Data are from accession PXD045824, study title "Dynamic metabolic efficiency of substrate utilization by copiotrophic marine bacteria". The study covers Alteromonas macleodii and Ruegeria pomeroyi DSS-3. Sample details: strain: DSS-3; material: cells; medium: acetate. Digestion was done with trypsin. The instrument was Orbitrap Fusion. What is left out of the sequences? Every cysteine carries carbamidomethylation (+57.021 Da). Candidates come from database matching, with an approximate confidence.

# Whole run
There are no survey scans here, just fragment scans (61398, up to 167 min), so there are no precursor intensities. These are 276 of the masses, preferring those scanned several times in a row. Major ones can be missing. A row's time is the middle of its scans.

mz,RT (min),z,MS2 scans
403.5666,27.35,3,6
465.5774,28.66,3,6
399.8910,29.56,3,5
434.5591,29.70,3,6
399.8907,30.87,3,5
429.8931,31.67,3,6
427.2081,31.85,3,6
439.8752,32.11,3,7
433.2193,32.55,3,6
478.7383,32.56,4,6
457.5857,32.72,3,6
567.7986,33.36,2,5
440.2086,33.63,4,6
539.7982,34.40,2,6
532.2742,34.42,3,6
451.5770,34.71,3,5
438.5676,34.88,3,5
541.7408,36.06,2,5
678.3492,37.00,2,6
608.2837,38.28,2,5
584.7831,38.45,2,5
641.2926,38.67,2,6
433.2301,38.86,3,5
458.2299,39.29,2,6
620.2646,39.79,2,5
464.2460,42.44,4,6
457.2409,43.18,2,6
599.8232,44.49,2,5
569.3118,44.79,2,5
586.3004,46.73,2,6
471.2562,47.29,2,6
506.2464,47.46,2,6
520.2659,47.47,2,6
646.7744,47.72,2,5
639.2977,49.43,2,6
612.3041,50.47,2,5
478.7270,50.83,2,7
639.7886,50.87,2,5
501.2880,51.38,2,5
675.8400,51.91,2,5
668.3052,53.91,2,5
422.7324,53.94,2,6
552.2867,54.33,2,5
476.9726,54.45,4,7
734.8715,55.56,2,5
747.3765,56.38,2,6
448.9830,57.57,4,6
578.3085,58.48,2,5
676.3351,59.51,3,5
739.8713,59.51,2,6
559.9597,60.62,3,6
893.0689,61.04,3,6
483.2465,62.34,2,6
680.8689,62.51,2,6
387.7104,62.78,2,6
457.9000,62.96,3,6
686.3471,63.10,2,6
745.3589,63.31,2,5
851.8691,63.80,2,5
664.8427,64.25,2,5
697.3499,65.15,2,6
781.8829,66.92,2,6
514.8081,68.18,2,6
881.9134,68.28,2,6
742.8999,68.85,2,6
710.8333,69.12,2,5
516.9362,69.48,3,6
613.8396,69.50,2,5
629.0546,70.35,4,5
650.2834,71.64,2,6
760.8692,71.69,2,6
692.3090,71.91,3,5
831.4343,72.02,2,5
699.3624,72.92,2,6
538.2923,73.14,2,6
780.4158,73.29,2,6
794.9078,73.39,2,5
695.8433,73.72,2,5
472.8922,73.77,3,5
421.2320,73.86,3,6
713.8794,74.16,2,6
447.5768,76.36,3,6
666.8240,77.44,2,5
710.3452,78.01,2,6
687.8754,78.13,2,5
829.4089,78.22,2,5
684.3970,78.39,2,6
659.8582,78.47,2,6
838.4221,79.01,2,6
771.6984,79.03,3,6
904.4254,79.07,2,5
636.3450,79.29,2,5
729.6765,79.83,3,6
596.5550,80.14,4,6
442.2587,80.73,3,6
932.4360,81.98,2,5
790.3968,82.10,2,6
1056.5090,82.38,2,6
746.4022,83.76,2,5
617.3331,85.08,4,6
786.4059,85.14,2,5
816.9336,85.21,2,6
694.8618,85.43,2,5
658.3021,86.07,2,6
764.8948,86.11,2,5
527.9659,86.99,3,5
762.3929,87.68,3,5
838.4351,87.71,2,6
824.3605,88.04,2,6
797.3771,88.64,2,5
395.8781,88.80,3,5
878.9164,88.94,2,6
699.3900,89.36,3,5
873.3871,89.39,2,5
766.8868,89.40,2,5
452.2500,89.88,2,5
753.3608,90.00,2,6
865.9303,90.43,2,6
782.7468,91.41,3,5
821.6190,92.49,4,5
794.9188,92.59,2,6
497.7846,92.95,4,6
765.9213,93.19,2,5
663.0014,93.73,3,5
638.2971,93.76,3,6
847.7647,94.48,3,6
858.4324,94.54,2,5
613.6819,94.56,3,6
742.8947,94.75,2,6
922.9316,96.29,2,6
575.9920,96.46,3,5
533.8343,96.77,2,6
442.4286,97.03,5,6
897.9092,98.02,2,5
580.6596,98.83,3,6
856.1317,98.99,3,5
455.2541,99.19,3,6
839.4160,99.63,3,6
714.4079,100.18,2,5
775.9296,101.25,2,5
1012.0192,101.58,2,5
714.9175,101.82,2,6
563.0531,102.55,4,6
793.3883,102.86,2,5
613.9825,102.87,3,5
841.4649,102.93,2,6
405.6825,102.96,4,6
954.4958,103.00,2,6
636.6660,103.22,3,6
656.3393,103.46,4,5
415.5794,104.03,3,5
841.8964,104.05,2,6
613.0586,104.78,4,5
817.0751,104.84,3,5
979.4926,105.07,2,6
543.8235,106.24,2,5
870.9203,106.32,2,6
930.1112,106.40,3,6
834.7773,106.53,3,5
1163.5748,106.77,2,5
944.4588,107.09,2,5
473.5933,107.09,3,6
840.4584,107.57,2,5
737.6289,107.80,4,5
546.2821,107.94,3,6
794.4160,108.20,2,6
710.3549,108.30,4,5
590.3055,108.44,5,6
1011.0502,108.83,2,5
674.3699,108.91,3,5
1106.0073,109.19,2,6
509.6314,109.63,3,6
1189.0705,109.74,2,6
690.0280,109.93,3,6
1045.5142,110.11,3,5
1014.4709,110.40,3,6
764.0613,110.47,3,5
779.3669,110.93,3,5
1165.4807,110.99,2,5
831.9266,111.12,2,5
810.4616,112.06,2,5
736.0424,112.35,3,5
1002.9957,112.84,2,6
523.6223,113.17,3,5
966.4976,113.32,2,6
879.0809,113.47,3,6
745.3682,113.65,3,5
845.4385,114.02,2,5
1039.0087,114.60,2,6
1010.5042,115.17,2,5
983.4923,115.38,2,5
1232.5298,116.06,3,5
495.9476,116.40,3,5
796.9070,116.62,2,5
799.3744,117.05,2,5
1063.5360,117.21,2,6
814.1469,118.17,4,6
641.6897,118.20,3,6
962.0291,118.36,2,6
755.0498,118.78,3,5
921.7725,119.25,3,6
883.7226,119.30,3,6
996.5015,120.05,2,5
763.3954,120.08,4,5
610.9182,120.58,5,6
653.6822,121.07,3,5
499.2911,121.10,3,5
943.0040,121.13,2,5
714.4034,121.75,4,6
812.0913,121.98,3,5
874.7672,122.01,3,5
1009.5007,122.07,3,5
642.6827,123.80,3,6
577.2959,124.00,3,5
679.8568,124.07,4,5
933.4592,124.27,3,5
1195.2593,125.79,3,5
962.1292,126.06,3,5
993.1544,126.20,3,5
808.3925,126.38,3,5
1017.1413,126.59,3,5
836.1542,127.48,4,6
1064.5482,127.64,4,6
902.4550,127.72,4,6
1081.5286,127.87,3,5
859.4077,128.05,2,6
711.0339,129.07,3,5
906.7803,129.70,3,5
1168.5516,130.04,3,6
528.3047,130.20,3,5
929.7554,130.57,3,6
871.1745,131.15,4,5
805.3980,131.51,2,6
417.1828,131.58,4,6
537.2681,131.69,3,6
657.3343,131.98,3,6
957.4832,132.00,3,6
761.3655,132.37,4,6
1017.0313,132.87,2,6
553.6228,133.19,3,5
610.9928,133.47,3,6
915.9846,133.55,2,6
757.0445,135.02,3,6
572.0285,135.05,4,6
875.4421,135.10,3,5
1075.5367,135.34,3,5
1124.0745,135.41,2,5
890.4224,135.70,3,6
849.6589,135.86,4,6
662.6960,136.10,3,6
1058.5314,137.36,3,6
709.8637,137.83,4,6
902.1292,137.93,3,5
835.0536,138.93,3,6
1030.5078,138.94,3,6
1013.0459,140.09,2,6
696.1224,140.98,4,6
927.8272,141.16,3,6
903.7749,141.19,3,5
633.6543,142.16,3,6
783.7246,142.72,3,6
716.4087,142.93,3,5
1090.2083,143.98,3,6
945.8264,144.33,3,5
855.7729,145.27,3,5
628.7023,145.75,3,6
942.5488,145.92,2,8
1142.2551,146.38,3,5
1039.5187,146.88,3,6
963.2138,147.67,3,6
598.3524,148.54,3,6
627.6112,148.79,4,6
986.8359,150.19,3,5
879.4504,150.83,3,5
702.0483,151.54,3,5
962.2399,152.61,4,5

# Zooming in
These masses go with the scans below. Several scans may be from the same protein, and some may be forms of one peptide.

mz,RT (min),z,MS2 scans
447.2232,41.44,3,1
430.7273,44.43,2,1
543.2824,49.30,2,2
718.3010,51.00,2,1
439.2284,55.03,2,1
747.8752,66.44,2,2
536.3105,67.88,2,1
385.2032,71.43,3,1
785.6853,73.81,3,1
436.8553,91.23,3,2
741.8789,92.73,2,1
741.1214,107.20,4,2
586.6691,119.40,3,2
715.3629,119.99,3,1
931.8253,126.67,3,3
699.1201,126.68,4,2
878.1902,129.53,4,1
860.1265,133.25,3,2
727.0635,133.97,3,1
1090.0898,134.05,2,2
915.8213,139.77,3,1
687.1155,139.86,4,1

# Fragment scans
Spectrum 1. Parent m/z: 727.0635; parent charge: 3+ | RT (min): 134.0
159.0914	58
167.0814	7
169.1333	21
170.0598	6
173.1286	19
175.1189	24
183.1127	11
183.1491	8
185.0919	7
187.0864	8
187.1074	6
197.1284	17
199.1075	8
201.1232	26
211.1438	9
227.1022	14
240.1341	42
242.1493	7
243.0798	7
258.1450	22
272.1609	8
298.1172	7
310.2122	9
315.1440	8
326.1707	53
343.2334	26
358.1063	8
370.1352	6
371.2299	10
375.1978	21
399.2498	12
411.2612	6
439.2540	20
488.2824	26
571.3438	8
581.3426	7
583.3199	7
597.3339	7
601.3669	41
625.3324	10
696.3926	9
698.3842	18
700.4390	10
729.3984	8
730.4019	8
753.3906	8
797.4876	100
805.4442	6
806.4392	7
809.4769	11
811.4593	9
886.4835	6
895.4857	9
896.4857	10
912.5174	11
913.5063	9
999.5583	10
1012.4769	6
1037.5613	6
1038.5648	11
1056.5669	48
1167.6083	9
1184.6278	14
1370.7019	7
Identified fragments: 175.1189 (y1 +R) | 375.1978 (y3 +AE) | 488.2824 (y4 +L) | 601.3669 (y5 +L) | 700.4390 (y6 +V) | 797.4876 (y7 +P) | 399.2498 (y7++) | 912.5174 (y8 +D) | 1056.5669 (y10 +GS) | 1184.6278 (y11 +Q) | 1370.7019 (y12 +W) | 201.1232 (b2 +VT) | 258.1450 (b3 +G) | 371.2299 (b4 +L) | 696.3926 (b7 +PLD) | 809.4769 (b8 +L) | 895.4857 (y8-NH3) | 1038.5648 (y10-H2O) | 1167.6083 (y11-NH3) | 183.1127 (b2-H2O) | 240.1341 (b3-H2O) | 173.1286 (a2) | 343.2334 (a4) | 169.1333 (internal PV-CO) | 183.1491 (internal LP-CO) | 197.1284 (internal PV) | 211.1438 (internal LP) | 272.1609 (internal TGL) | 310.2122 (internal PVL) | 315.1440 (internal WQ) | 326.1707 (internal PLD) | 439.2540 (internal LPLD) | 625.3324 (internal PLDLW) | 753.3906 (internal PLDLWQ) | 159.0914 (Imm-W)
Likeliest peptide: VTGLPLDLWQGSDPVLLAER (confidence 99%)
Source protein: Antifreeze glycopeptide polyprotein (SPO1633, Q5LSY1)
Apparently also in the isolation window: LREGLEIPEWFSFPEVVK, 3+, precursor 725.72. Ions: 571.3438 (y5) | 698.3842 (b6) | 805.4442 (y7) | 1037.5613 (b9)

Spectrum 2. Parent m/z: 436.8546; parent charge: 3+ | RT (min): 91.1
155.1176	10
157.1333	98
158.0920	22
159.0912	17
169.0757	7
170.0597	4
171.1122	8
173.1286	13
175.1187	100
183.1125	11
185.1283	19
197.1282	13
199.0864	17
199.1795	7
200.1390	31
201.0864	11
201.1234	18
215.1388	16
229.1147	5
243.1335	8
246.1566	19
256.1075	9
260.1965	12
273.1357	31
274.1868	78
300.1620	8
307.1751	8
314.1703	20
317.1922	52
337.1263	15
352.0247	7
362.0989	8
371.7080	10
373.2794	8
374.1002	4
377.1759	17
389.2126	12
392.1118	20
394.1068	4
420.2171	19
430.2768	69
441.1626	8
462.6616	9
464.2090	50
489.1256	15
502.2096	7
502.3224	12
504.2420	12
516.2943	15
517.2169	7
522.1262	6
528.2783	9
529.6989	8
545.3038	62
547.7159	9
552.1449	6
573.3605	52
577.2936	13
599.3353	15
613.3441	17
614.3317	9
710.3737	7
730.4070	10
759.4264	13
Identified fragments: no assignments
Likeliest peptide: unassigned

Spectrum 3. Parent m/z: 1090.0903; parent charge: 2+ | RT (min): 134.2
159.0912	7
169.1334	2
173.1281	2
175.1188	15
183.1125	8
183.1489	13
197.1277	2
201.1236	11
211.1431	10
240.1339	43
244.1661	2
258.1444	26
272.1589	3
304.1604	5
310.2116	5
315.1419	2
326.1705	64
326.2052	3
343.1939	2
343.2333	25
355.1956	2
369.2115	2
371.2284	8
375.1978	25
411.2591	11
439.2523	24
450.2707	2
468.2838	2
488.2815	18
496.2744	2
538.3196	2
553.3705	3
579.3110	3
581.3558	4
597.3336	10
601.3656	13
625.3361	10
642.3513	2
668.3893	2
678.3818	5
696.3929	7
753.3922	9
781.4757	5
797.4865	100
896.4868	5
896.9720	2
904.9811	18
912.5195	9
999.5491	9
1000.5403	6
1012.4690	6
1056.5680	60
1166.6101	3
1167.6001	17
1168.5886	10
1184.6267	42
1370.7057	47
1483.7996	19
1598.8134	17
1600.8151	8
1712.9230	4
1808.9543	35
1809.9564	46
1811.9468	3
Same neutral mass as scan 1, in a different charge state and at about the same time. Shared peaks include scan 1's y3, y4, y5, y7, y8, y10, y11 and y12.
Identified fragments: 175.1188 (y1 +R) | 304.1604 (y2 +E) | 375.1978 (y3 +A) | 488.2815 (y4 +L) | 601.3656 (y5 +L) | 797.4865 (y7 +PV) | 912.5195 (y8 +D) | 999.5491 (y9 +S) | 1056.5680 (y10 +G) | 1184.6267 (y11 +Q) | 1370.7057 (y12 +W) | 1483.7996 (y13 +L) | 1598.8134 (y14 +D) | 1808.9543 (y16 +PL) | 904.9811 (y16++) | 201.1236 (b2 +VT) | 258.1444 (b3 +G) | 371.2284 (b4 +L) | 468.2838 (b5 +P) | 696.3929 (b7 +LD) | 1166.6101 (y11-H2O) | 1167.6001 (y11-NH3) | 183.1125 (b2-H2O) | 240.1339 (b3-H2O) | 450.2707 (b5-H2O) | 678.3818 (b7-H2O) | 173.1281 (a2) | 343.2333 (a4) | 169.1334 (internal PV-CO) | 183.1489 (internal LP-CO) | 197.1277 (internal PV) | 211.1431 (internal LP) | 272.1589 (internal TGL) | 310.2116 (internal PVL) | 326.1705 (internal PLD) | 369.2115 (internal TGLP) | 439.2523 (internal LPLD) | 625.3361 (internal PLDLW) | 753.3922 (internal PLDLWQ) | 159.0912 (Imm-W) | 1809.9564 (y16 13C)
Likeliest peptide: VTGLPLDLWQGSDPVLLAER (confidence 99%)
Source protein: Antifreeze glycopeptide polyprotein (SPO1633, Q5LSY1)

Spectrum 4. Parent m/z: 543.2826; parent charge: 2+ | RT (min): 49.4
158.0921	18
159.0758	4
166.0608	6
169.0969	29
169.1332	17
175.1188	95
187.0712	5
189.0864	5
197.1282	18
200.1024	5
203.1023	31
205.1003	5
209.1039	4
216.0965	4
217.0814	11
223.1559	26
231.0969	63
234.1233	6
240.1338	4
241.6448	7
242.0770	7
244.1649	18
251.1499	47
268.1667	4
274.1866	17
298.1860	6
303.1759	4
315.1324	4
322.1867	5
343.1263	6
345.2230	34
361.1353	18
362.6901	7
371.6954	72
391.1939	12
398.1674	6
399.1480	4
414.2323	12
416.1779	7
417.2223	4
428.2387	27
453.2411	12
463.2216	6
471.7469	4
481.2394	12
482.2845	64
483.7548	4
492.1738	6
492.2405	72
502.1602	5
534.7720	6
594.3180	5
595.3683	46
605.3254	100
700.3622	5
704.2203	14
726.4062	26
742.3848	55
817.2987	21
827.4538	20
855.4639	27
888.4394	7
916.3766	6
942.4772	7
Identified fragments: 175.1188 (y1 +R) | 391.1939 (y3 +TD) | 492.2405 (y4 +T) | 605.3254 (y5 +L) | 742.3848 (y6 +H) | 371.6954 (y6++) | 855.4639 (y7 +L) | 428.2387 (y7++) | 231.0969 (b2 +TE) | 481.2394 (b4 +LH) | 594.3180 (b5 +L) | 158.0921 (y1-NH3) | 362.6901 (y6-H2O++) | 483.7548 (y8-H2O++) | 203.1023 (a2) | 534.7720 (p-NH3++) | 189.0864 (internal TD-CO) | 217.0814 (internal TD) | 223.1559 (internal LH-CO) | 251.1499 (internal LH)
Likeliest peptide: TELHLTTDR (confidence 99%)
Source protein: Diaminopimelate epimerase (dapF, Q5LX66)

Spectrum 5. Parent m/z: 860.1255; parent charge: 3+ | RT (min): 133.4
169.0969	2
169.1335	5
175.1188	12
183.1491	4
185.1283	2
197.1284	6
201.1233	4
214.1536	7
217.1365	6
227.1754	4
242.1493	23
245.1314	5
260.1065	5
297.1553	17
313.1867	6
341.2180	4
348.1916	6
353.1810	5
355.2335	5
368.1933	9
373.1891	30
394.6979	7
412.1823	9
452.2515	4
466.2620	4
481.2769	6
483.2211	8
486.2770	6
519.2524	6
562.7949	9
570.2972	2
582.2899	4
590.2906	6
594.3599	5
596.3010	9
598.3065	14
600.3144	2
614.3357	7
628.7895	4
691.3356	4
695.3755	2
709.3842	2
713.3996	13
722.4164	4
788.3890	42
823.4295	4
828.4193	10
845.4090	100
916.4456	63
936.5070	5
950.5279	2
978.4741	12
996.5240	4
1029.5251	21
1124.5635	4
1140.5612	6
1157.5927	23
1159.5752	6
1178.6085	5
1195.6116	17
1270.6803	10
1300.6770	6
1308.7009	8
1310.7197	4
Identified fragments: 175.1188 (y1 +R) | 519.2524 (y4 +SQE) | 590.2906 (y5 +A) | 691.3356 (y6 +T) | 788.3890 (y7 +P) | 394.6979 (y7++) | 845.4090 (y8 +G) | 916.4456 (y9 +A) | 1029.5251 (y10 +L) | 1157.5927 (y11 +Q) | 1270.6803 (y12 +I) | 245.1314 (b2 +LM) | 373.1891 (b3 +Q) | 486.2770 (b4 +L) | 614.3357 (b6 +GA) | 713.3996 (b7 +V) | 828.4193 (b8 +D) | 996.5240 (b10 +PA) | 1124.5635 (b11 +Q) | 1195.6116 (b12 +A) | 1308.7009 (b13 +L) | 1140.5612 (y11-NH3) | 570.2972 (y11-H2O++) | 217.1365 (a2) | 169.0969 (internal PA) | 185.1283 (internal AL) | 214.1536 (internal QL-CO) | 227.1754 (internal LI) | 242.1493 (internal QL) | 260.1065 (internal MQ) | 297.1553 (internal PAQ) | 313.1867 (internal QAL) | 341.2180 (internal LGAV) | 355.2335 (internal LIQ) | 368.1933 (internal PAQA) | 412.1823 (internal DPAQ) | 481.2769 (internal PAQAL) | 594.3599 (internal PAQALI)
Likeliest peptide: LMQLGAVDPAQALIQLAGPTASQER (confidence 99%)
Source protein: Antifreeze glycopeptide polyprotein (SPO1633, Q5LSY1)

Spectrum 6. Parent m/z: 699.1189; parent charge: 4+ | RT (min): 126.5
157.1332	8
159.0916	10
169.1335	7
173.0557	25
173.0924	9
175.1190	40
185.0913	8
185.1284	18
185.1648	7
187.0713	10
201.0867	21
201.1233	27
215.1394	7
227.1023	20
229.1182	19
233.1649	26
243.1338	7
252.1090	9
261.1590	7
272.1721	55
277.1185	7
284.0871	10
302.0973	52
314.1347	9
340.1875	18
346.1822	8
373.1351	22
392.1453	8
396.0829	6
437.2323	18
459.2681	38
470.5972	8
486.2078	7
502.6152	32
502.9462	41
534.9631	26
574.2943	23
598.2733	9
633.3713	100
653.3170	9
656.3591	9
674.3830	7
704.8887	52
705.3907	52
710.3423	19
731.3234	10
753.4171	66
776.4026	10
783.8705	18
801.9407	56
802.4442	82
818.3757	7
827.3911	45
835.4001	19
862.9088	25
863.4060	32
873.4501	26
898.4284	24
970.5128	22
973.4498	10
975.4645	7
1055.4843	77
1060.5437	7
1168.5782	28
Identified fragments: 175.1190 (y1 +R) | 633.3713 (y5) | 656.3591 (y12++) | 704.8887 (y13++ +P) | 753.4171 (y14++ +P) | 502.6152 (y14+++) | 801.9407 (y15++ +P) | 534.9631 (y15+++) | 261.1590 (b2 +FL) | 574.2943 (b5 +SPE) | 233.1649 (a2) | 314.1347 (internal SPE) | 340.1875 (internal PEI) | 392.1453 (internal FED) | 731.3234 (internal PEIFED) | 502.9462 (y14+++ 13C) | 705.3907 (y13++ 13C) | 802.4442 (y15++ 13C)
Likeliest peptide: FLSPEIFEDLPPPAAPARPDPLTFR (confidence 90%)
Source protein: Antifreeze glycopeptide polyprotein (SPO1633, Q5LSY1)
Apparently also in the isolation window: DGEAASFGGHIGYNFDLGNR, 3+, precursor 699.65. Ions: 173.0557 (b2) | 302.0973 (b3) | 346.1822 (y3) | 373.1351 (b4) | 459.2681 (y4) | 835.4001 (y7) | 1055.4843 (y9) | 1168.5782 (y10)

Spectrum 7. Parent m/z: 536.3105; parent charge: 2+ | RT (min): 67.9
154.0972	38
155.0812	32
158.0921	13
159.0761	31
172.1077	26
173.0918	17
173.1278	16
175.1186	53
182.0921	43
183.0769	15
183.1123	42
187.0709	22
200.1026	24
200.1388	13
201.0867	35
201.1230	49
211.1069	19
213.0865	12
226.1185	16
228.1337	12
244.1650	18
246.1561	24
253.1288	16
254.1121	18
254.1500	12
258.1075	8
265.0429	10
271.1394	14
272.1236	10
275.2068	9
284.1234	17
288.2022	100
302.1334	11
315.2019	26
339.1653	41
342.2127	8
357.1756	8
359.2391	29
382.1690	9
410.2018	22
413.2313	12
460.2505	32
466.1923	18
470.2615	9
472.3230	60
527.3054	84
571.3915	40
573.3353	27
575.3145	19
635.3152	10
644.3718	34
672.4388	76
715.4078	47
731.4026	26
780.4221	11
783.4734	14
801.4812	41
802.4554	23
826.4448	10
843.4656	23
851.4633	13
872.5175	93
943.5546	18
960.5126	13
Identified fragments: 175.1186 (y1 +R) | 246.1561 (y2 +A) | 359.2391 (y3 +L) | 472.3230 (y4 +L) | 571.3915 (y5 +V) | 672.4388 (y6 +T) | 801.4812 (y7 +E) | 872.5175 (y8 +A) | 943.5546 (y9 +A) | 200.1026 (b2 +QA) | 271.1394 (b3 +A) | 158.0921 (y1-NH3) | 342.2127 (y3-NH3) | 783.4734 (y7-H2O) | 182.0921 (b2-H2O) | 183.0769 (b2-NH3) | 253.1288 (b3-H2O) | 254.1121 (b3-NH3) | 382.1690 (b4-H2O) | 172.1077 (a2) | 527.3054 (p-H2O++) | 173.0918 (internal AE-CO) | 173.1278 (internal TV-CO) | 183.1123 (internal TV-H2O) | 201.0867 (internal AE) | 201.1230 (internal TV) | 272.1236 (internal AAE) | 284.1234 (internal AET-H2O) | 302.1334 (internal AET)
Likeliest peptide: QAAETVLLAR (confidence 99%)
Source protein: Antifreeze glycopeptide polyprotein (SPO1633, Q5LSY1)

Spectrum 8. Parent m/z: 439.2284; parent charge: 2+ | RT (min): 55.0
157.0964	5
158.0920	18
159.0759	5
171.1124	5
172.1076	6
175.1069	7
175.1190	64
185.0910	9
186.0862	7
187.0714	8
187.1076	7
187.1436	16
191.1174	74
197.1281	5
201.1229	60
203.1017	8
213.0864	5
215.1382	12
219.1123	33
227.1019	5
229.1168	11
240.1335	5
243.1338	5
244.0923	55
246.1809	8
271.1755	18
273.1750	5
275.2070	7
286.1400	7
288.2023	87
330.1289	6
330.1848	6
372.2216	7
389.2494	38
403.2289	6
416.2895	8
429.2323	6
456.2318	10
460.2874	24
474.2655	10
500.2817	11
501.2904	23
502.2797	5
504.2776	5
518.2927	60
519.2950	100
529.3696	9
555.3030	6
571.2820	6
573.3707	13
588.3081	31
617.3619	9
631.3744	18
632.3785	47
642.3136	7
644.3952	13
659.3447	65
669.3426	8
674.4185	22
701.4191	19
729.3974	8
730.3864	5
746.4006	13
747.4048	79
Identified fragments: 175.1190 (y1 +R) | 288.2023 (y2 +L) | 403.2289 (y3 +D) | 474.2655 (y4 +A) | 588.3081 (y5 +N) | 659.3447 (y6 +A) | 219.1123 (b2 +AF) | 158.0920 (y1-NH3) | 271.1755 (y2-NH3) | 571.2820 (y5-NH3) | 642.3136 (y6-NH3) | 191.1174 (a2)
Likeliest peptide: AFANADLR (confidence 99%)
Source protein: Antifreeze glycopeptide polyprotein (SPO1633, Q5LSY1)
Apparently also in the isolation window: GADIETLR, 2+, precursor 437.73. Ions: 244.0923 (b3) | 389.2494 (y3) | 518.2927 (y4) | 631.3744 (y5) | 746.4006 (y6)

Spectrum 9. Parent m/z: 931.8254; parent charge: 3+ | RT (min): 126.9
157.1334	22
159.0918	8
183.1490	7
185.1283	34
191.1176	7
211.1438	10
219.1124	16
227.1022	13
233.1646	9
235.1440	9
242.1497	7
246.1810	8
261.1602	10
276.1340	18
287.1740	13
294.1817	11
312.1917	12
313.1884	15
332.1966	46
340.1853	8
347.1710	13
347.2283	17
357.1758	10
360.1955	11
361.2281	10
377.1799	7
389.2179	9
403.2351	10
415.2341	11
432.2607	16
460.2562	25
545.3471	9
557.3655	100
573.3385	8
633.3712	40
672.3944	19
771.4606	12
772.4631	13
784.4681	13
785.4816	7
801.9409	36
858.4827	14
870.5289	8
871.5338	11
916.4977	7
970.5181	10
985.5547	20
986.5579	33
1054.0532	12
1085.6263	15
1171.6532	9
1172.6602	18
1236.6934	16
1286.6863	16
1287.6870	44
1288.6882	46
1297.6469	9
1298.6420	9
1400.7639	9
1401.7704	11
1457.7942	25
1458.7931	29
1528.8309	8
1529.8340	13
The same neutral mass as scan 6, at another charge and at about the same time. Shared peaks include that scan's b2, y5 and y15++.
Identified fragments: 633.3712 (y5) | 801.9409 (y15++) | 858.4827 (y16++ +L) | 1054.0532 (y19++ +FED) | 261.1602 (b2 +FL) | 233.1646 (a2)
Likeliest peptide: FLSPEIFEDLPPPAAPARPDPLTFR (confidence 60%)
Source protein: Antifreeze glycopeptide polyprotein (SPO1633, Q5LSY1), if the peptide is right

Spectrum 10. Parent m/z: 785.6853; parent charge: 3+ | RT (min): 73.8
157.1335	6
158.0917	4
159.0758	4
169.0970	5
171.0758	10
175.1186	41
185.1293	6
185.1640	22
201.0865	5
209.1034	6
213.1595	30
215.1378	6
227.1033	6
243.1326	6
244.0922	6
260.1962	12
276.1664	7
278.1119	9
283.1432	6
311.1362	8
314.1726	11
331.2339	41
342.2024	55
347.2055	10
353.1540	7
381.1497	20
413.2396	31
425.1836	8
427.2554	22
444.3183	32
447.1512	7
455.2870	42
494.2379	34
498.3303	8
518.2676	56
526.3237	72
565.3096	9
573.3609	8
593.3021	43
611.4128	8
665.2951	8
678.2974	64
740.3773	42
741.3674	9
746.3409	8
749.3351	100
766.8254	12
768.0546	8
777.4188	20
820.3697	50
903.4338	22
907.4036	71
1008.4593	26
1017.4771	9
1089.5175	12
Identified fragments: 175.1186 (y1 +R) | 276.1664 (y2 +T) | 347.2055 (y3 +A) | 518.2676 (y5 +GN) | 678.2974 (y6 +C) | 749.3351 (y7 +A) | 820.3697 (y8 +A) | 907.4036 (y9 +S) | 1008.4593 (y10 +T) | 244.0922 (b3 +GDA) | 381.1497 (b4 +H) | 494.2379 (b5 +L) | 593.3021 (b6 +V) | 740.3773 (b7 +F) | 903.4338 (b8 +Y) | 1017.4771 (b9 +N) | 158.0917 (y1-NH3) | 665.2951 (b13-H2O++) | 353.1540 (a4) | 565.3096 (a6) | 159.0758 (internal SA) | 185.1640 (internal LV-CO) | 209.1034 (internal AH) | 213.1595 (internal LV) | 278.1119 (internal YN) | 283.1432 (internal FY-CO) | 311.1362 (internal FY) | 425.1836 (internal FYN)
Likeliest peptide: GDAHLVFYNADGSTSAACGNATR (confidence 99%)
Source protein: Diaminopimelate epimerase (dapF, Q5LX66)

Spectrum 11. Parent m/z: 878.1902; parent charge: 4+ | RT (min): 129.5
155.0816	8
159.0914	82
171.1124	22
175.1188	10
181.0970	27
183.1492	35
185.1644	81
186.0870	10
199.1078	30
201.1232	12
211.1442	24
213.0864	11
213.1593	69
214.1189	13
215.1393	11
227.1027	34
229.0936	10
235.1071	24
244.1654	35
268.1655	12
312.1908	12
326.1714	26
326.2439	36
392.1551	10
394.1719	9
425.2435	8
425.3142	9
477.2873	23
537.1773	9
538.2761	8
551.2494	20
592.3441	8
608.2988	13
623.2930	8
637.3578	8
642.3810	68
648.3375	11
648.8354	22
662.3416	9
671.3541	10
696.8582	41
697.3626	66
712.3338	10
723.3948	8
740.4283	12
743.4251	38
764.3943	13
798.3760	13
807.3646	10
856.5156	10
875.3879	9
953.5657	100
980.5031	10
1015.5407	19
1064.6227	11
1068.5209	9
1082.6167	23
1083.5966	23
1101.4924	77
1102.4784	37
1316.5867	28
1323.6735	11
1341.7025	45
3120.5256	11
Identified fragments: no assignments
Likeliest peptide: no peptide assigned

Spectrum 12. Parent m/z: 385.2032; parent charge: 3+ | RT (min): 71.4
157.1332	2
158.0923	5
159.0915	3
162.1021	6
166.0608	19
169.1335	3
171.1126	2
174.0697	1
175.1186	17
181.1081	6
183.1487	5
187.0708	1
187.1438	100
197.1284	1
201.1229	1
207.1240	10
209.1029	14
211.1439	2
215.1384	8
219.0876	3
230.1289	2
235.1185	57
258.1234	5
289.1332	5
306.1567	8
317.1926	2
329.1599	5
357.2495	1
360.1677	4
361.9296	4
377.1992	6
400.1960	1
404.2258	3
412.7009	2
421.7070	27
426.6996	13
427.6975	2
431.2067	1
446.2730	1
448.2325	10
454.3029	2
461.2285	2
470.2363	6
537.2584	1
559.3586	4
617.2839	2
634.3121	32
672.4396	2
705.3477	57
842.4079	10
Identified fragments: 175.1186 (y1 +R) | 306.1567 (y2 +M) | 377.1992 (y3 +A) | 448.2325 (y4 +A) | 634.3121 (y5 +W) | 705.3477 (y6 +A) | 842.4079 (y7 +H) | 421.7070 (y7++) | 470.2363 (y8++ +P) | 215.1384 (b2 +TL) | 158.0923 (y1-NH3) | 289.1332 (y2-NH3) | 360.1677 (y3-NH3) | 431.2067 (y4-NH3) | 617.2839 (y5-NH3) | 197.1284 (b2-H2O) | 187.1438 (a2) | 181.1081 (internal HA-CO) | 183.1487 (internal LP-CO) | 207.1240 (internal PH-CO) | 209.1029 (internal HA) | 211.1439 (internal LP) | 230.1289 (internal AW-CO) | 235.1185 (internal PH) | 258.1234 (internal AW) | 329.1599 (internal AWA) | 400.1960 (internal AWAA) | 159.0915 (Imm-W)
Likeliest peptide: TLPHAWAAMR (confidence 99%)
Source protein: Antifreeze glycopeptide polyprotein (SPO1633, Q5LSY1)

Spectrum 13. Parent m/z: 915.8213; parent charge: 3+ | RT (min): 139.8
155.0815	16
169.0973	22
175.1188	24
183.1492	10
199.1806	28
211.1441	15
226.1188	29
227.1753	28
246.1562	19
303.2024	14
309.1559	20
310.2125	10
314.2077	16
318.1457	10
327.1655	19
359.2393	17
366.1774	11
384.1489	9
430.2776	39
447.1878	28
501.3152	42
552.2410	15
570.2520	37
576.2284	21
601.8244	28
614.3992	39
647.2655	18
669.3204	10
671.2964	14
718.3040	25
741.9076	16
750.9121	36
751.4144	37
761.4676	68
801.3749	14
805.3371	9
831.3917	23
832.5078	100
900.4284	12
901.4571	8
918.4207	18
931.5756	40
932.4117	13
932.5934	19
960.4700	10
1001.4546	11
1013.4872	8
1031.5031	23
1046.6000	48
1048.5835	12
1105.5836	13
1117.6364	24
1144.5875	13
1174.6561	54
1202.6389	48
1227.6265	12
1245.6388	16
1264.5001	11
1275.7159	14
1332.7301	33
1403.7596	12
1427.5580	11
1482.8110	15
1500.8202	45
Identified fragments: 175.1188 (y1 +R) | 246.1562 (y2 +A) | 359.2393 (y3 +L) | 430.2776 (y4 +A) | 501.3152 (y5 +A) | 614.3992 (y6 +L) | 761.4676 (y7 +F) | 832.5078 (y8 +A) | 931.5756 (y9 +V) | 1046.6000 (y10 +D) | 1117.6364 (y11 +A) | 1174.6561 (y12 +G) | 1275.7159 (y13 +T) | 1332.7301 (y14 +G) | 1403.7596 (y15 +A) | 1500.8202 (y16 +P) | 750.9121 (y16++) | 227.1753 (b2 +LL) | 314.2077 (b3 +S) | 960.4700 (b9) | 1031.5031 (b10 +A) | 1144.5875 (b11 +L) | 1245.6388 (b12 +T) | 1482.8110 (y16-H2O) | 741.9076 (y16-H2O++) | 1013.4872 (b10-H2O) | 1227.6265 (b12-H2O) | 199.1806 (a2) | 155.0815 (internal PG) | 169.0973 (internal PA) | 226.1188 (internal PAG) | 318.1457 (internal PGY) | 327.1655 (internal TPAG) | 447.1878 (internal PGYE) | 576.2284 (internal PGYEE) | 647.2655 (internal PGYEEA) | 751.4144 (y16++ 13C)
Likeliest peptide: LLSPGYEEAALTPAGTGADVAFLAALAR (confidence 99%)
Source protein: Antifreeze glycopeptide polyprotein (SPO1633, Q5LSY1)
Apparently also in the isolation window: VDGEAFEGGSAEDYPLVLGSNSFIPGFEEQLVGVK, 4+, precursor 914.95. Ions: 303.2024 (y3) | 805.3371 (b8) | 1105.5836 (y10) | 1202.6389 (y11) | 1264.5001 (b13) | 1427.5580 (b14)

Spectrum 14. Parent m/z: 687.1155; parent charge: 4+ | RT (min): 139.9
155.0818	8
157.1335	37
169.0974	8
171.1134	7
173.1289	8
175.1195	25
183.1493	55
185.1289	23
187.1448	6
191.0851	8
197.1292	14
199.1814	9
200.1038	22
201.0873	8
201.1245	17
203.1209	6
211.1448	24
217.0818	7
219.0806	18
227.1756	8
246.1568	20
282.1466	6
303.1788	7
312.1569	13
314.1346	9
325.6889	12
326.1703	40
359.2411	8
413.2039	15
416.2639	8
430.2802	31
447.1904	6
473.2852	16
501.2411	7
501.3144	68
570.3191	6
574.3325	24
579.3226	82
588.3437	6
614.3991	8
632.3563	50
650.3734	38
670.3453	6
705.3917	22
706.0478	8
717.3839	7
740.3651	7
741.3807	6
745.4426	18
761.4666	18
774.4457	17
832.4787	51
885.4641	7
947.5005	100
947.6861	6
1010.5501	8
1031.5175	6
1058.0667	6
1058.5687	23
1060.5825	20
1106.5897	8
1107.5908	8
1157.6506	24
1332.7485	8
The same neutral mass as scan 13, in a different charge state and at about the same time. The peaks in common include scan 13's y1, y2, y3, y4, y5, y6, y7 and y14.
Identified fragments: 175.1195 (y1 +R) | 246.1568 (y2 +A) | 359.2411 (y3 +L) | 430.2802 (y4 +A) | 501.3144 (y5 +A) | 614.3991 (y6 +L) | 761.4666 (y7 +F) | 1332.7485 (y14) | 1058.0667 (y22++) | 227.1756 (b2 +LL) | 1031.5175 (b10) | 1157.6506 (y12-NH3) | 579.3226 (y12-NH3++) | 199.1814 (a2) | 447.1904 (internal PGYE)
Likeliest peptide: LLSPGYEEAALTPAGTGADVAFLAALAR (confidence 90%)
Source protein: Antifreeze glycopeptide polyprotein (SPO1633, Q5LSY1)
Apparently also in the isolation window: AGALSMVPTTSSATHLIDEVLPHLAGR, 4+, precursor 686.87. Ions: 200.1038 (b3) | 303.1788 (y3) | 416.2639 (y4) | 650.3734 (y6)

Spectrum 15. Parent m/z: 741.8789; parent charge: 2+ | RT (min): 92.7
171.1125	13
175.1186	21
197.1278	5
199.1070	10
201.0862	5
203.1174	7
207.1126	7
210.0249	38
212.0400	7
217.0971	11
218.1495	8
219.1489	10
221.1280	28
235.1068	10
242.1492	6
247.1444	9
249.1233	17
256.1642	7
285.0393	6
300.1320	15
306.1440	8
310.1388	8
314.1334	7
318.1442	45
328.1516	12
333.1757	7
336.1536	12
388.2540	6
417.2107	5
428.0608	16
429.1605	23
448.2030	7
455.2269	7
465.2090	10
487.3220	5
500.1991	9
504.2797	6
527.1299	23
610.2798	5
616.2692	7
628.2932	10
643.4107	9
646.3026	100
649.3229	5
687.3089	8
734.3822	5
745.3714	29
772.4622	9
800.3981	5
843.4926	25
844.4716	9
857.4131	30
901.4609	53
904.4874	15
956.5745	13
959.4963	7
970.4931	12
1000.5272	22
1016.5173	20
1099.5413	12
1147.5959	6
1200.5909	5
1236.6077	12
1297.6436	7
Identified fragments: 218.1495 (y2 +AK) | 333.1757 (y3 +D) | 448.2030 (y4 +D) | 646.3026 (y6 +PT) | 745.3714 (y7 +V) | 901.4609 (y9 +GV) | 1000.5272 (y10 +V) | 1147.5959 (y11 +F) | 235.1068 (b2 +FS) | 336.1536 (b3 +T) | 628.2932 (y6-H2O) | 217.0971 (b2-H2O) | 318.1442 (b3-H2O) | 465.2090 (b4-H2O) | 207.1126 (a2) | 256.1642 (internal VGV) | 314.1334 (internal PTD) | 429.1605 (internal PTDD) | 500.1991 (internal PTDDA)
Likeliest peptide: FSTFVGVVPTDDAK (confidence 99%)
Source protein: ATPase AAA-type core domain-containing protein (SPOA0082, Q5LLE5)
Apparently also in the isolation window: TFGYGPQMVEISR, 2+, precursor 742.86. Ions: 175.1186 (y1) | 249.1233 (b2) | 306.1440 (b3) | 504.2797 (y4) | 734.3822 (y6) | 959.4963 (y8) | 1016.5173 (y9) | 1236.6077 (y11)

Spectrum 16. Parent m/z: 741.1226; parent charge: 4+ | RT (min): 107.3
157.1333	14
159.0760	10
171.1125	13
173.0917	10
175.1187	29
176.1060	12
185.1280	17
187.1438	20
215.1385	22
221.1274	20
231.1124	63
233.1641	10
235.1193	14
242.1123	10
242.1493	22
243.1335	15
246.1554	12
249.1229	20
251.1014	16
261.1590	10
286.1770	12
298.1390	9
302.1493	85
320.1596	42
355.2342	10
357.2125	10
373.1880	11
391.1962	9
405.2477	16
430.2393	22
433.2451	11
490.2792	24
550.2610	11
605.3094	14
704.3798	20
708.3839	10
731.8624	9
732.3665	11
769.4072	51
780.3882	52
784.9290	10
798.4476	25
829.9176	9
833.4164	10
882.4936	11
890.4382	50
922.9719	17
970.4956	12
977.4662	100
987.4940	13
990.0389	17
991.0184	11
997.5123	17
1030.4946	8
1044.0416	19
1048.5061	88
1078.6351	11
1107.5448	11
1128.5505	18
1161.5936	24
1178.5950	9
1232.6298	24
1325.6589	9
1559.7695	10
Identified fragments: 175.1187 (y1 +R) | 246.1554 (y2 +A) | 430.2393 (y4 +PS) | 798.4476 (y8) | 970.4956 (y10 +GD) | 1107.5448 (y11 +H) | 1178.5950 (y12 +A) | 1325.6589 (y13 +F) | 731.8624 (y14++ +H) | 1559.7695 (y15 +P) | 780.3882 (y15++) | 829.9176 (y16++ +V) | 922.9719 (y18++ +SV) | 987.4940 (y19++ +E) | 1044.0416 (y20++ +L) | 215.1385 (b2 +IT) | 187.1438 (a2) | 286.1770 (internal SVV) | 732.3665 (y14++ 13C)
Likeliest peptide: ITGTDSNSVLESVVPHFAHGDGPTLPSAR (confidence 99%)
Source protein: ATPase AAA-type core domain-containing protein (SPOA0082, Q5LLE5)
Apparently also in the isolation window: FTALASGEVDMLAR, 2+, precursor 740.88. Ions: 249.1229 (b2) | 320.1596 (b3) | 433.2451 (b4) | 490.2792 (y4) | 605.3094 (y5) | 704.3798 (y6) | 833.4164 (y7) | 890.4382 (y8) | 977.4662 (y9) | 1048.5061 (y10) | 1161.5936 (y11) | 1232.6298 (y12)

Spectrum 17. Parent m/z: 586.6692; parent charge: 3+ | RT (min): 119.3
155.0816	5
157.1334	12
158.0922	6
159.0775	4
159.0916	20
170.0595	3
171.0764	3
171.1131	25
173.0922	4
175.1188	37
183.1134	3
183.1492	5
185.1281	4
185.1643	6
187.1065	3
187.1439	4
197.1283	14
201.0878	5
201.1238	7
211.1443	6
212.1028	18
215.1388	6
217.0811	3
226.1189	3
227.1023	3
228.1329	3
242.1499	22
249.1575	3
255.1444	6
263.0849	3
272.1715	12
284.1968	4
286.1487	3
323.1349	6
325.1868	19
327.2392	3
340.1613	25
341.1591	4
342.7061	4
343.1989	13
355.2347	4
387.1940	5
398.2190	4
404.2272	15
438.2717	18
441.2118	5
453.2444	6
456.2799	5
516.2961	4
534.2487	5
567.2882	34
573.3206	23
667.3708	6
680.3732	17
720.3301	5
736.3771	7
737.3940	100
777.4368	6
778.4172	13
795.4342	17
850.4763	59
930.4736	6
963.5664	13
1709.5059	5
Identified fragments: 175.1188 (y1 +R) | 404.2272 (y3 +TQ) | 567.2882 (y4 +Y) | 680.3732 (y5 +L) | 737.3940 (y6 +G) | 850.4763 (y7 +L) | 963.5664 (y8 +L) | 171.1131 (b2 +IG) | 242.1499 (b3 +A) | 355.2347 (b4 +L) | 456.2799 (b5 +T) | 667.3708 (b7 +PN) | 795.4342 (b8 +Q) | 158.0922 (y1-NH3) | 286.1487 (y2-NH3) | 387.1940 (y3-NH3) | 438.2717 (b5-H2O) | 778.4172 (b8-NH3) | 327.2392 (a4) | 157.1334 (internal AL-CO) | 185.1281 (internal AL) | 187.1439 (internal LT-CO) | 197.1283 (internal LT-H2O) | 212.1028 (internal PN) | 215.1388 (internal LT) | 284.1968 (internal LLG) | 340.1613 (internal PNQ) | 343.1989 (internal GALT) | 441.2118 (internal TPNQ) | 453.2444 (internal PNQL)
Likeliest peptide: IGALTPNQLLGLYTQR (confidence 99%)
Source protein: Antifreeze glycopeptide polyprotein (SPO1633, Q5LSY1)

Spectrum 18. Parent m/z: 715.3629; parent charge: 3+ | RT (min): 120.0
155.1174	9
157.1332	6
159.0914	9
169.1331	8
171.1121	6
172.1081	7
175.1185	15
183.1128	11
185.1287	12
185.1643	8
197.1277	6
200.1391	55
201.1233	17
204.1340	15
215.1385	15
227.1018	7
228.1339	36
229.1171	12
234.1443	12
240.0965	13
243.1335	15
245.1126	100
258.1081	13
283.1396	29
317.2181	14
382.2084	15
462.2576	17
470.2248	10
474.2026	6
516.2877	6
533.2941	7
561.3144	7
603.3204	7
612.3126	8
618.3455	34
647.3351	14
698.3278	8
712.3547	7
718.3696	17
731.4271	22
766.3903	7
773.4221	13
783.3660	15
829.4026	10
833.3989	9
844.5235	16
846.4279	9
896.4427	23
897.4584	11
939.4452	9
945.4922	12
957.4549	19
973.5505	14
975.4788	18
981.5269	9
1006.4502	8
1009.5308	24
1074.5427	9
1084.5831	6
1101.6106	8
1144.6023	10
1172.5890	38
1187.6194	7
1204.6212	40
Identified fragments: 204.1340 (y2 +GK) | 317.2181 (y3 +L) | 533.2941 (y5 +SE) | 647.3351 (y6 +N) | 718.3696 (y7 +A) | 846.4279 (y8 +Q) | 975.4788 (y9 +E) | 1074.5427 (y10 +V) | 1187.6194 (y11 +I) | 243.1335 (b2 +LE) | 957.4549 (b9) | 829.4026 (y8-NH3) | 939.4452 (b9-H2O) | 215.1385 (a2)
Likeliest peptide: LEEQDGLTAIVEQANSELGK (confidence 99%)
Source protein: ATPase AAA-type core domain-containing protein (SPOA0082, Q5LLE5)
Apparently also in the isolation window: DAIRDPDLIYPGQVFTVPE, 3+, precursor 715.70. Ions: 245.1126 (y2) | 783.3660 (b7) | 896.4427 (b8) | 1009.5308 (b9) | 1172.5890 (b10)

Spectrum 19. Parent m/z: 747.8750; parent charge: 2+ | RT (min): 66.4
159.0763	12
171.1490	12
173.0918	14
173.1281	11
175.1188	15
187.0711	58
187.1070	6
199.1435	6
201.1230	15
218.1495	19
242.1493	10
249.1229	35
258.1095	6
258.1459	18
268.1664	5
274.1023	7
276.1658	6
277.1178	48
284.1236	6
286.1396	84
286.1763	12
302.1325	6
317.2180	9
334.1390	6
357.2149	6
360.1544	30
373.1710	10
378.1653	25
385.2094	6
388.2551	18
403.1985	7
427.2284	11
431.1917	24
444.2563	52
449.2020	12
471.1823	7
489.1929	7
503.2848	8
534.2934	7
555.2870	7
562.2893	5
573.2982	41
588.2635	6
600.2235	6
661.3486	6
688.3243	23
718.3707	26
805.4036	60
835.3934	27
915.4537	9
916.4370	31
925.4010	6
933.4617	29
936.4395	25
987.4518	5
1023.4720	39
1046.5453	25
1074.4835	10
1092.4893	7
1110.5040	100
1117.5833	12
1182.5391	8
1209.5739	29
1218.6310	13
Identified fragments: 218.1495 (y2 +AK) | 317.2180 (y3 +V) | 388.2551 (y4 +A) | 503.2848 (y5 +D) | 661.3486 (y7 +SA) | 718.3707 (y8 +G) | 805.4036 (y9 +S) | 933.4617 (y10 +Q) | 1046.5453 (y11 +L) | 1117.5833 (y12 +A) | 1218.6310 (y13 +T) | 277.1178 (b2 +FE) | 378.1653 (b3 +T) | 449.2020 (b4 +A) | 562.2893 (b5 +L) | 201.1230 (y2-NH3) | 915.4537 (y10-H2O) | 916.4370 (y10-NH3) | 360.1544 (b3-H2O) | 431.1917 (b4-H2O) | 249.1229 (a2) | 534.2934 (a5) | 242.1493 (internal AVA) | 258.1095 (internal ADA) | 268.1664 (internal TAL-H2O) | 274.1023 (internal SAD) | 284.1236 (internal ETA-H2O) | 286.1763 (internal TAL) | 302.1325 (internal ETA)
Likeliest peptide: FETALQSGSADAVAK (confidence 99%)
Source protein: Antifreeze glycopeptide polyprotein (SPO1633, Q5LSY1)
Apparently also in the isolation window: GEVVSSTFDEPATR, 2+, precursor 747.85. Ions: 175.1188 (y1) | 187.0711 (b2) | 276.1658 (y2) | 286.1396 (b3) | 385.2094 (b4) | 444.2563 (y4) | 573.2982 (y5) | 688.3243 (y6) | 835.3934 (y7) | 936.4395 (y8) | 1023.4720 (y9) | 1110.5040 (y10) | 1209.5739 (y11)

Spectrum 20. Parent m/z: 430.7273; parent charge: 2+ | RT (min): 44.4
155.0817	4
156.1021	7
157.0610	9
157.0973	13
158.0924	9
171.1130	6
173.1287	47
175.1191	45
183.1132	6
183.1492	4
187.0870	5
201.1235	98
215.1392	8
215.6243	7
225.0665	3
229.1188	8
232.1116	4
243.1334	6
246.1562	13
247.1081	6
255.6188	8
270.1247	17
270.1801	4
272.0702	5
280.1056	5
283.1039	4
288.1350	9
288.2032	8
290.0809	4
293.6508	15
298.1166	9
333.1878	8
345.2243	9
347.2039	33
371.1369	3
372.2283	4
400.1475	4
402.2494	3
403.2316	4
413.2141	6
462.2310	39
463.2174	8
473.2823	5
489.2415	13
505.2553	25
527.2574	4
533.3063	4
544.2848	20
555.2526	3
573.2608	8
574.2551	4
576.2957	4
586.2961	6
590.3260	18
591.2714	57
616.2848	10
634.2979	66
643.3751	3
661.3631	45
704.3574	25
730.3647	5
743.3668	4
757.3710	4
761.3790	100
Identified fragments: 175.1191 (y1 +R) | 246.1562 (y2 +A) | 347.2039 (y3 +T) | 462.2310 (y4 +D) | 591.2714 (y5 +E) | 704.3574 (y6 +L) | 761.3790 (y7 +G) | 157.0973 (b2 +VG) | 270.1801 (b3 +L) | 158.0924 (y1-NH3) | 573.2608 (y5-H2O) | 743.3668 (y7-H2O)
Likeliest peptide: VGLEDTAR (confidence 99%)
Source protein: Antifreeze glycopeptide polyprotein (SPO1633, Q5LSY1)

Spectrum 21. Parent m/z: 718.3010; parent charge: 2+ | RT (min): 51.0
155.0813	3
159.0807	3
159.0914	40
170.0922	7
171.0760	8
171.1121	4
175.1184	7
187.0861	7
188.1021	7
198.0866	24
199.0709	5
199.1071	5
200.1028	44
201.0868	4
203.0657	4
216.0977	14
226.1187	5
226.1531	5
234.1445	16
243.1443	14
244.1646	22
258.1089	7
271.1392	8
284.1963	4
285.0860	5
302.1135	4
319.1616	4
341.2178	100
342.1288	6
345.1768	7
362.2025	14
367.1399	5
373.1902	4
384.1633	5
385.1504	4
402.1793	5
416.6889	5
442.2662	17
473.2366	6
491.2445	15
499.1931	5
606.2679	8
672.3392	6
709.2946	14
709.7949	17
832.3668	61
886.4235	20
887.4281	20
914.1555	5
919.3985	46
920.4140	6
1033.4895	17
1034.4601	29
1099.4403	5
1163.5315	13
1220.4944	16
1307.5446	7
Identified fragments: 234.1445 (y2 +SK) | 362.2025 (y3 +Q) | 491.2445 (y4 +E) | 606.2679 (y5 +D) | 832.3668 (y7 +PE) | 416.6889 (y7++) | 919.3985 (y8 +S) | 1220.4944 (y10 +WD) | 1307.5446 (y11 +S) | 216.0977 (b2 +QS) | 402.1793 (b3 +W) | 345.1768 (y3-NH3) | 473.2366 (y4-H2O) | 198.0866 (b2-H2O) | 199.0709 (b2-NH3) | 384.1633 (b3-H2O) | 385.1504 (b3-NH3) | 499.1931 (b4-H2O) | 188.1021 (a2) | 709.2946 (p-H2O++) | 203.0657 (internal DS) | 258.1089 (internal EQ) | 302.1135 (internal WD) | 342.1288 (internal PED) | 159.0914 (Imm-W) | 709.7949 (p-H2O++ 13C)
Likeliest peptide: QSWDSPEDEQSK (confidence 99%)
Source protein: ATPase AAA-type core domain-containing protein (SPOA0082, Q5LLE5)
Apparently also in the isolation window: AAGAEFSQNDTPPK, 2+, precursor 716.84. Ions: 200.1028 (b3) | 244.1646 (y2) | 271.1392 (b4) | 341.2178 (y3) | 442.2662 (y4) | 886.4235 (y8) | 1033.4895 (y9)

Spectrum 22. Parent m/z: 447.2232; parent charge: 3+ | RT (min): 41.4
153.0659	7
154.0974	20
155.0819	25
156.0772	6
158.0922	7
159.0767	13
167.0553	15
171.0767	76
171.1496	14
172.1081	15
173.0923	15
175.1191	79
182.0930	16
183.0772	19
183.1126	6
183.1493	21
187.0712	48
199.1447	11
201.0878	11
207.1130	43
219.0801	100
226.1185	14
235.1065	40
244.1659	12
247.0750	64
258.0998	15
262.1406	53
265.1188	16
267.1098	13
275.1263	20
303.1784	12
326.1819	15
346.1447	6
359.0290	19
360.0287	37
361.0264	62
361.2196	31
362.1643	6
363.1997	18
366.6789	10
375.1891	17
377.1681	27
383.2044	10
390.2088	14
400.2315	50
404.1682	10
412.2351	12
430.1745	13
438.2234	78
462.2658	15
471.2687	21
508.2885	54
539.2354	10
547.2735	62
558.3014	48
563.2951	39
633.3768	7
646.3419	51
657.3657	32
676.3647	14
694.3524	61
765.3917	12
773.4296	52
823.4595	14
Identified fragments: 175.1191 (y1 +R) | 303.1784 (y2 +Q) | 400.2315 (y3 +P) | 563.2951 (y4 +Y) | 773.4296 (y6 +PL) | 430.1745 (b3 +YEH) | 158.0922 (y1-NH3) | 383.2044 (y3-NH3) | 265.1188 (a2)
Likeliest peptide: YEHHPLYPQR (confidence 99%)
Source protein: Diaminopimelate epimerase (dapF, Q5LX66)
Apparently also in the isolation window: DMVVADDK, 2+, precursor 446.71. Ions: 247.0750 (b2) | 262.1406 (y2) | 346.1447 (b3) | 377.1681 (y3) | 547.2735 (y5) | 646.3419 (y6)

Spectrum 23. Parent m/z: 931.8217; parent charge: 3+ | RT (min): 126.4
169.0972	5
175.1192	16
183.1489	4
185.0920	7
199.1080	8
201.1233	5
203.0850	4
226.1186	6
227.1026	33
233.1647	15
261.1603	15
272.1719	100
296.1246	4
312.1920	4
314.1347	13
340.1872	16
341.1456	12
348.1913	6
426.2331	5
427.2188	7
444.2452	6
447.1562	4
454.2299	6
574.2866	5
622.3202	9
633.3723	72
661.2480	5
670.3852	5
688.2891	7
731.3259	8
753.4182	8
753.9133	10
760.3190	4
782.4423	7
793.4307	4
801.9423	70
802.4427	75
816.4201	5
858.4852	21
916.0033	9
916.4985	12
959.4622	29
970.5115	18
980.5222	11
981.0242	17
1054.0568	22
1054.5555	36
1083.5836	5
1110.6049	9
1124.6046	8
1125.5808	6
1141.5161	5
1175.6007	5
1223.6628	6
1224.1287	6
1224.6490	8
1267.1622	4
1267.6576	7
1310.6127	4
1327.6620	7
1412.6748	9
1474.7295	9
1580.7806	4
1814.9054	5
Same neutral mass as scan 6, in a different charge state and at about the same time. Shared peaks include scan 6's b2, b5, y1, y5, y14++ and y15++.
Identified fragments: 175.1192 (y1 +R) | 633.3723 (y5) | 753.4182 (y14++) | 801.9423 (y15++ +P) | 858.4852 (y16++ +L) | 916.0033 (y17++ +D) | 980.5222 (y18++ +E) | 1054.0568 (y19++ +F) | 1110.6049 (y20++ +I) | 1267.1622 (y23++ +SPE) | 261.1603 (b2 +FL) | 348.1913 (b3 +S) | 574.2866 (b5 +PE) | 793.4307 (y15-NH3++) | 233.1647 (a2) | 296.1246 (internal SPE-H2O) | 312.1920 (internal PLT) | 314.1347 (internal SPE) | 340.1872 (internal PEI) | 427.2188 (internal LSPE) | 731.3259 (internal PEIFED) | 753.9133 (y14++ 13C) | 802.4427 (y15++ 13C) | 916.4985 (y17++ 13C) | 981.0242 (y18++ 13C) | 1054.5555 (y19++ 13C) | 1267.6576 (y23++ 13C)
Likeliest peptide: FLSPEIFEDLPPPAAPARPDPLTFR (confidence 90%)
Source protein: Antifreeze glycopeptide polyprotein (SPO1633, Q5LSY1)

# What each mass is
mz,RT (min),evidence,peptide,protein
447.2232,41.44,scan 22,YEHHPLYPQR,dapF
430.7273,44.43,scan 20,VGLEDTAR,Antifreeze glycopeptide polyprotein (Q5LSY1)
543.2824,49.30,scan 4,TELHLTTDR,dapF
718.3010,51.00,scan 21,QSWDSPEDEQSK,ATPase AAA-type core domain-containing protein (Q5LLE5)
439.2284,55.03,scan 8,AFANADLR,Antifreeze glycopeptide polyprotein (Q5LSY1)
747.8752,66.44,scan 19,FETALQSGSADAVAK,Antifreeze glycopeptide polyprotein (Q5LSY1)
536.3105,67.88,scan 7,QAAETVLLAR,Antifreeze glycopeptide polyprotein (Q5LSY1)
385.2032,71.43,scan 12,TLPHAWAAMR,Antifreeze glycopeptide polyprotein (Q5LSY1)
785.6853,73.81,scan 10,GDAHLVFYNADGSTSAACGNATR,dapF
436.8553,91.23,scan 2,unknown,-
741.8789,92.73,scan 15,FSTFVGVVPTDDAK,ATPase AAA-type core domain-containing protein (Q5LLE5)
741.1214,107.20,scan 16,ITGTDSNSVLESVVPHFAHGDGPTLPSAR,ATPase AAA-type core domain-containing protein (Q5LLE5)
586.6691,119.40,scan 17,IGALTPNQLLGLYTQR,Antifreeze glycopeptide polyprotein (Q5LSY1)
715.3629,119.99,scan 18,LEEQDGLTAIVEQANSELGK,ATPase AAA-type core domain-containing protein (Q5LLE5)
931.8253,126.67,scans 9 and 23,FLSPEIFEDLPPPAAPARPDPLTFR,Antifreeze glycopeptide polyprotein (Q5LSY1)
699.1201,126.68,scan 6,FLSPEIFEDLPPPAAPARPDPLTFR,Antifreeze glycopeptide polyprotein (Q5LSY1)
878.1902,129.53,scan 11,unknown,-
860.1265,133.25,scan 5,LMQLGAVDPAQALIQLAGPTASQER,Antifreeze glycopeptide polyprotein (Q5LSY1)
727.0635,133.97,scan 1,VTGLPLDLWQGSDPVLLAER,Antifreeze glycopeptide polyprotein (Q5LSY1)
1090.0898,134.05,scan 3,VTGLPLDLWQGSDPVLLAER,Antifreeze glycopeptide polyprotein (Q5LSY1)
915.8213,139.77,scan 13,LLSPGYEEAALTPAGTGADVAFLAALAR,Antifreeze glycopeptide polyprotein (Q5LSY1)
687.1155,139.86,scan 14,LLSPGYEEAALTPAGTGADVAFLAALAR,Antifreeze glycopeptide polyprotein (Q5LSY1)

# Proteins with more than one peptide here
- Scans 1, 3, 5, 6, 7, 8, 12, 13, 14, 17, 19, 20 and 23: 10 peptides of Antifreeze glycopeptide polyprotein (SPO1633, Q5LSY1). These scans cover residues 66-85, 117-126, 130-154, 225-249, 266-273, 291-306, 324-348, 381-408 and 479-486 of its 498 residues. Scan 9 may belong here too.
- Scans 4, 10 and 22: 3 peptides of Diaminopimelate epimerase (dapF, Q5LX66). These scans cover residues 53-75, 88-96 and 169-178 of its 269 residues.
- Scans 15, 16, 18 and 21: 4 peptides of ATPase AAA-type core domain-containing protein (SPOA0082, Q5LLE5). These scans cover residues 225-244, 256-284 and 430-455 of its 613 residues.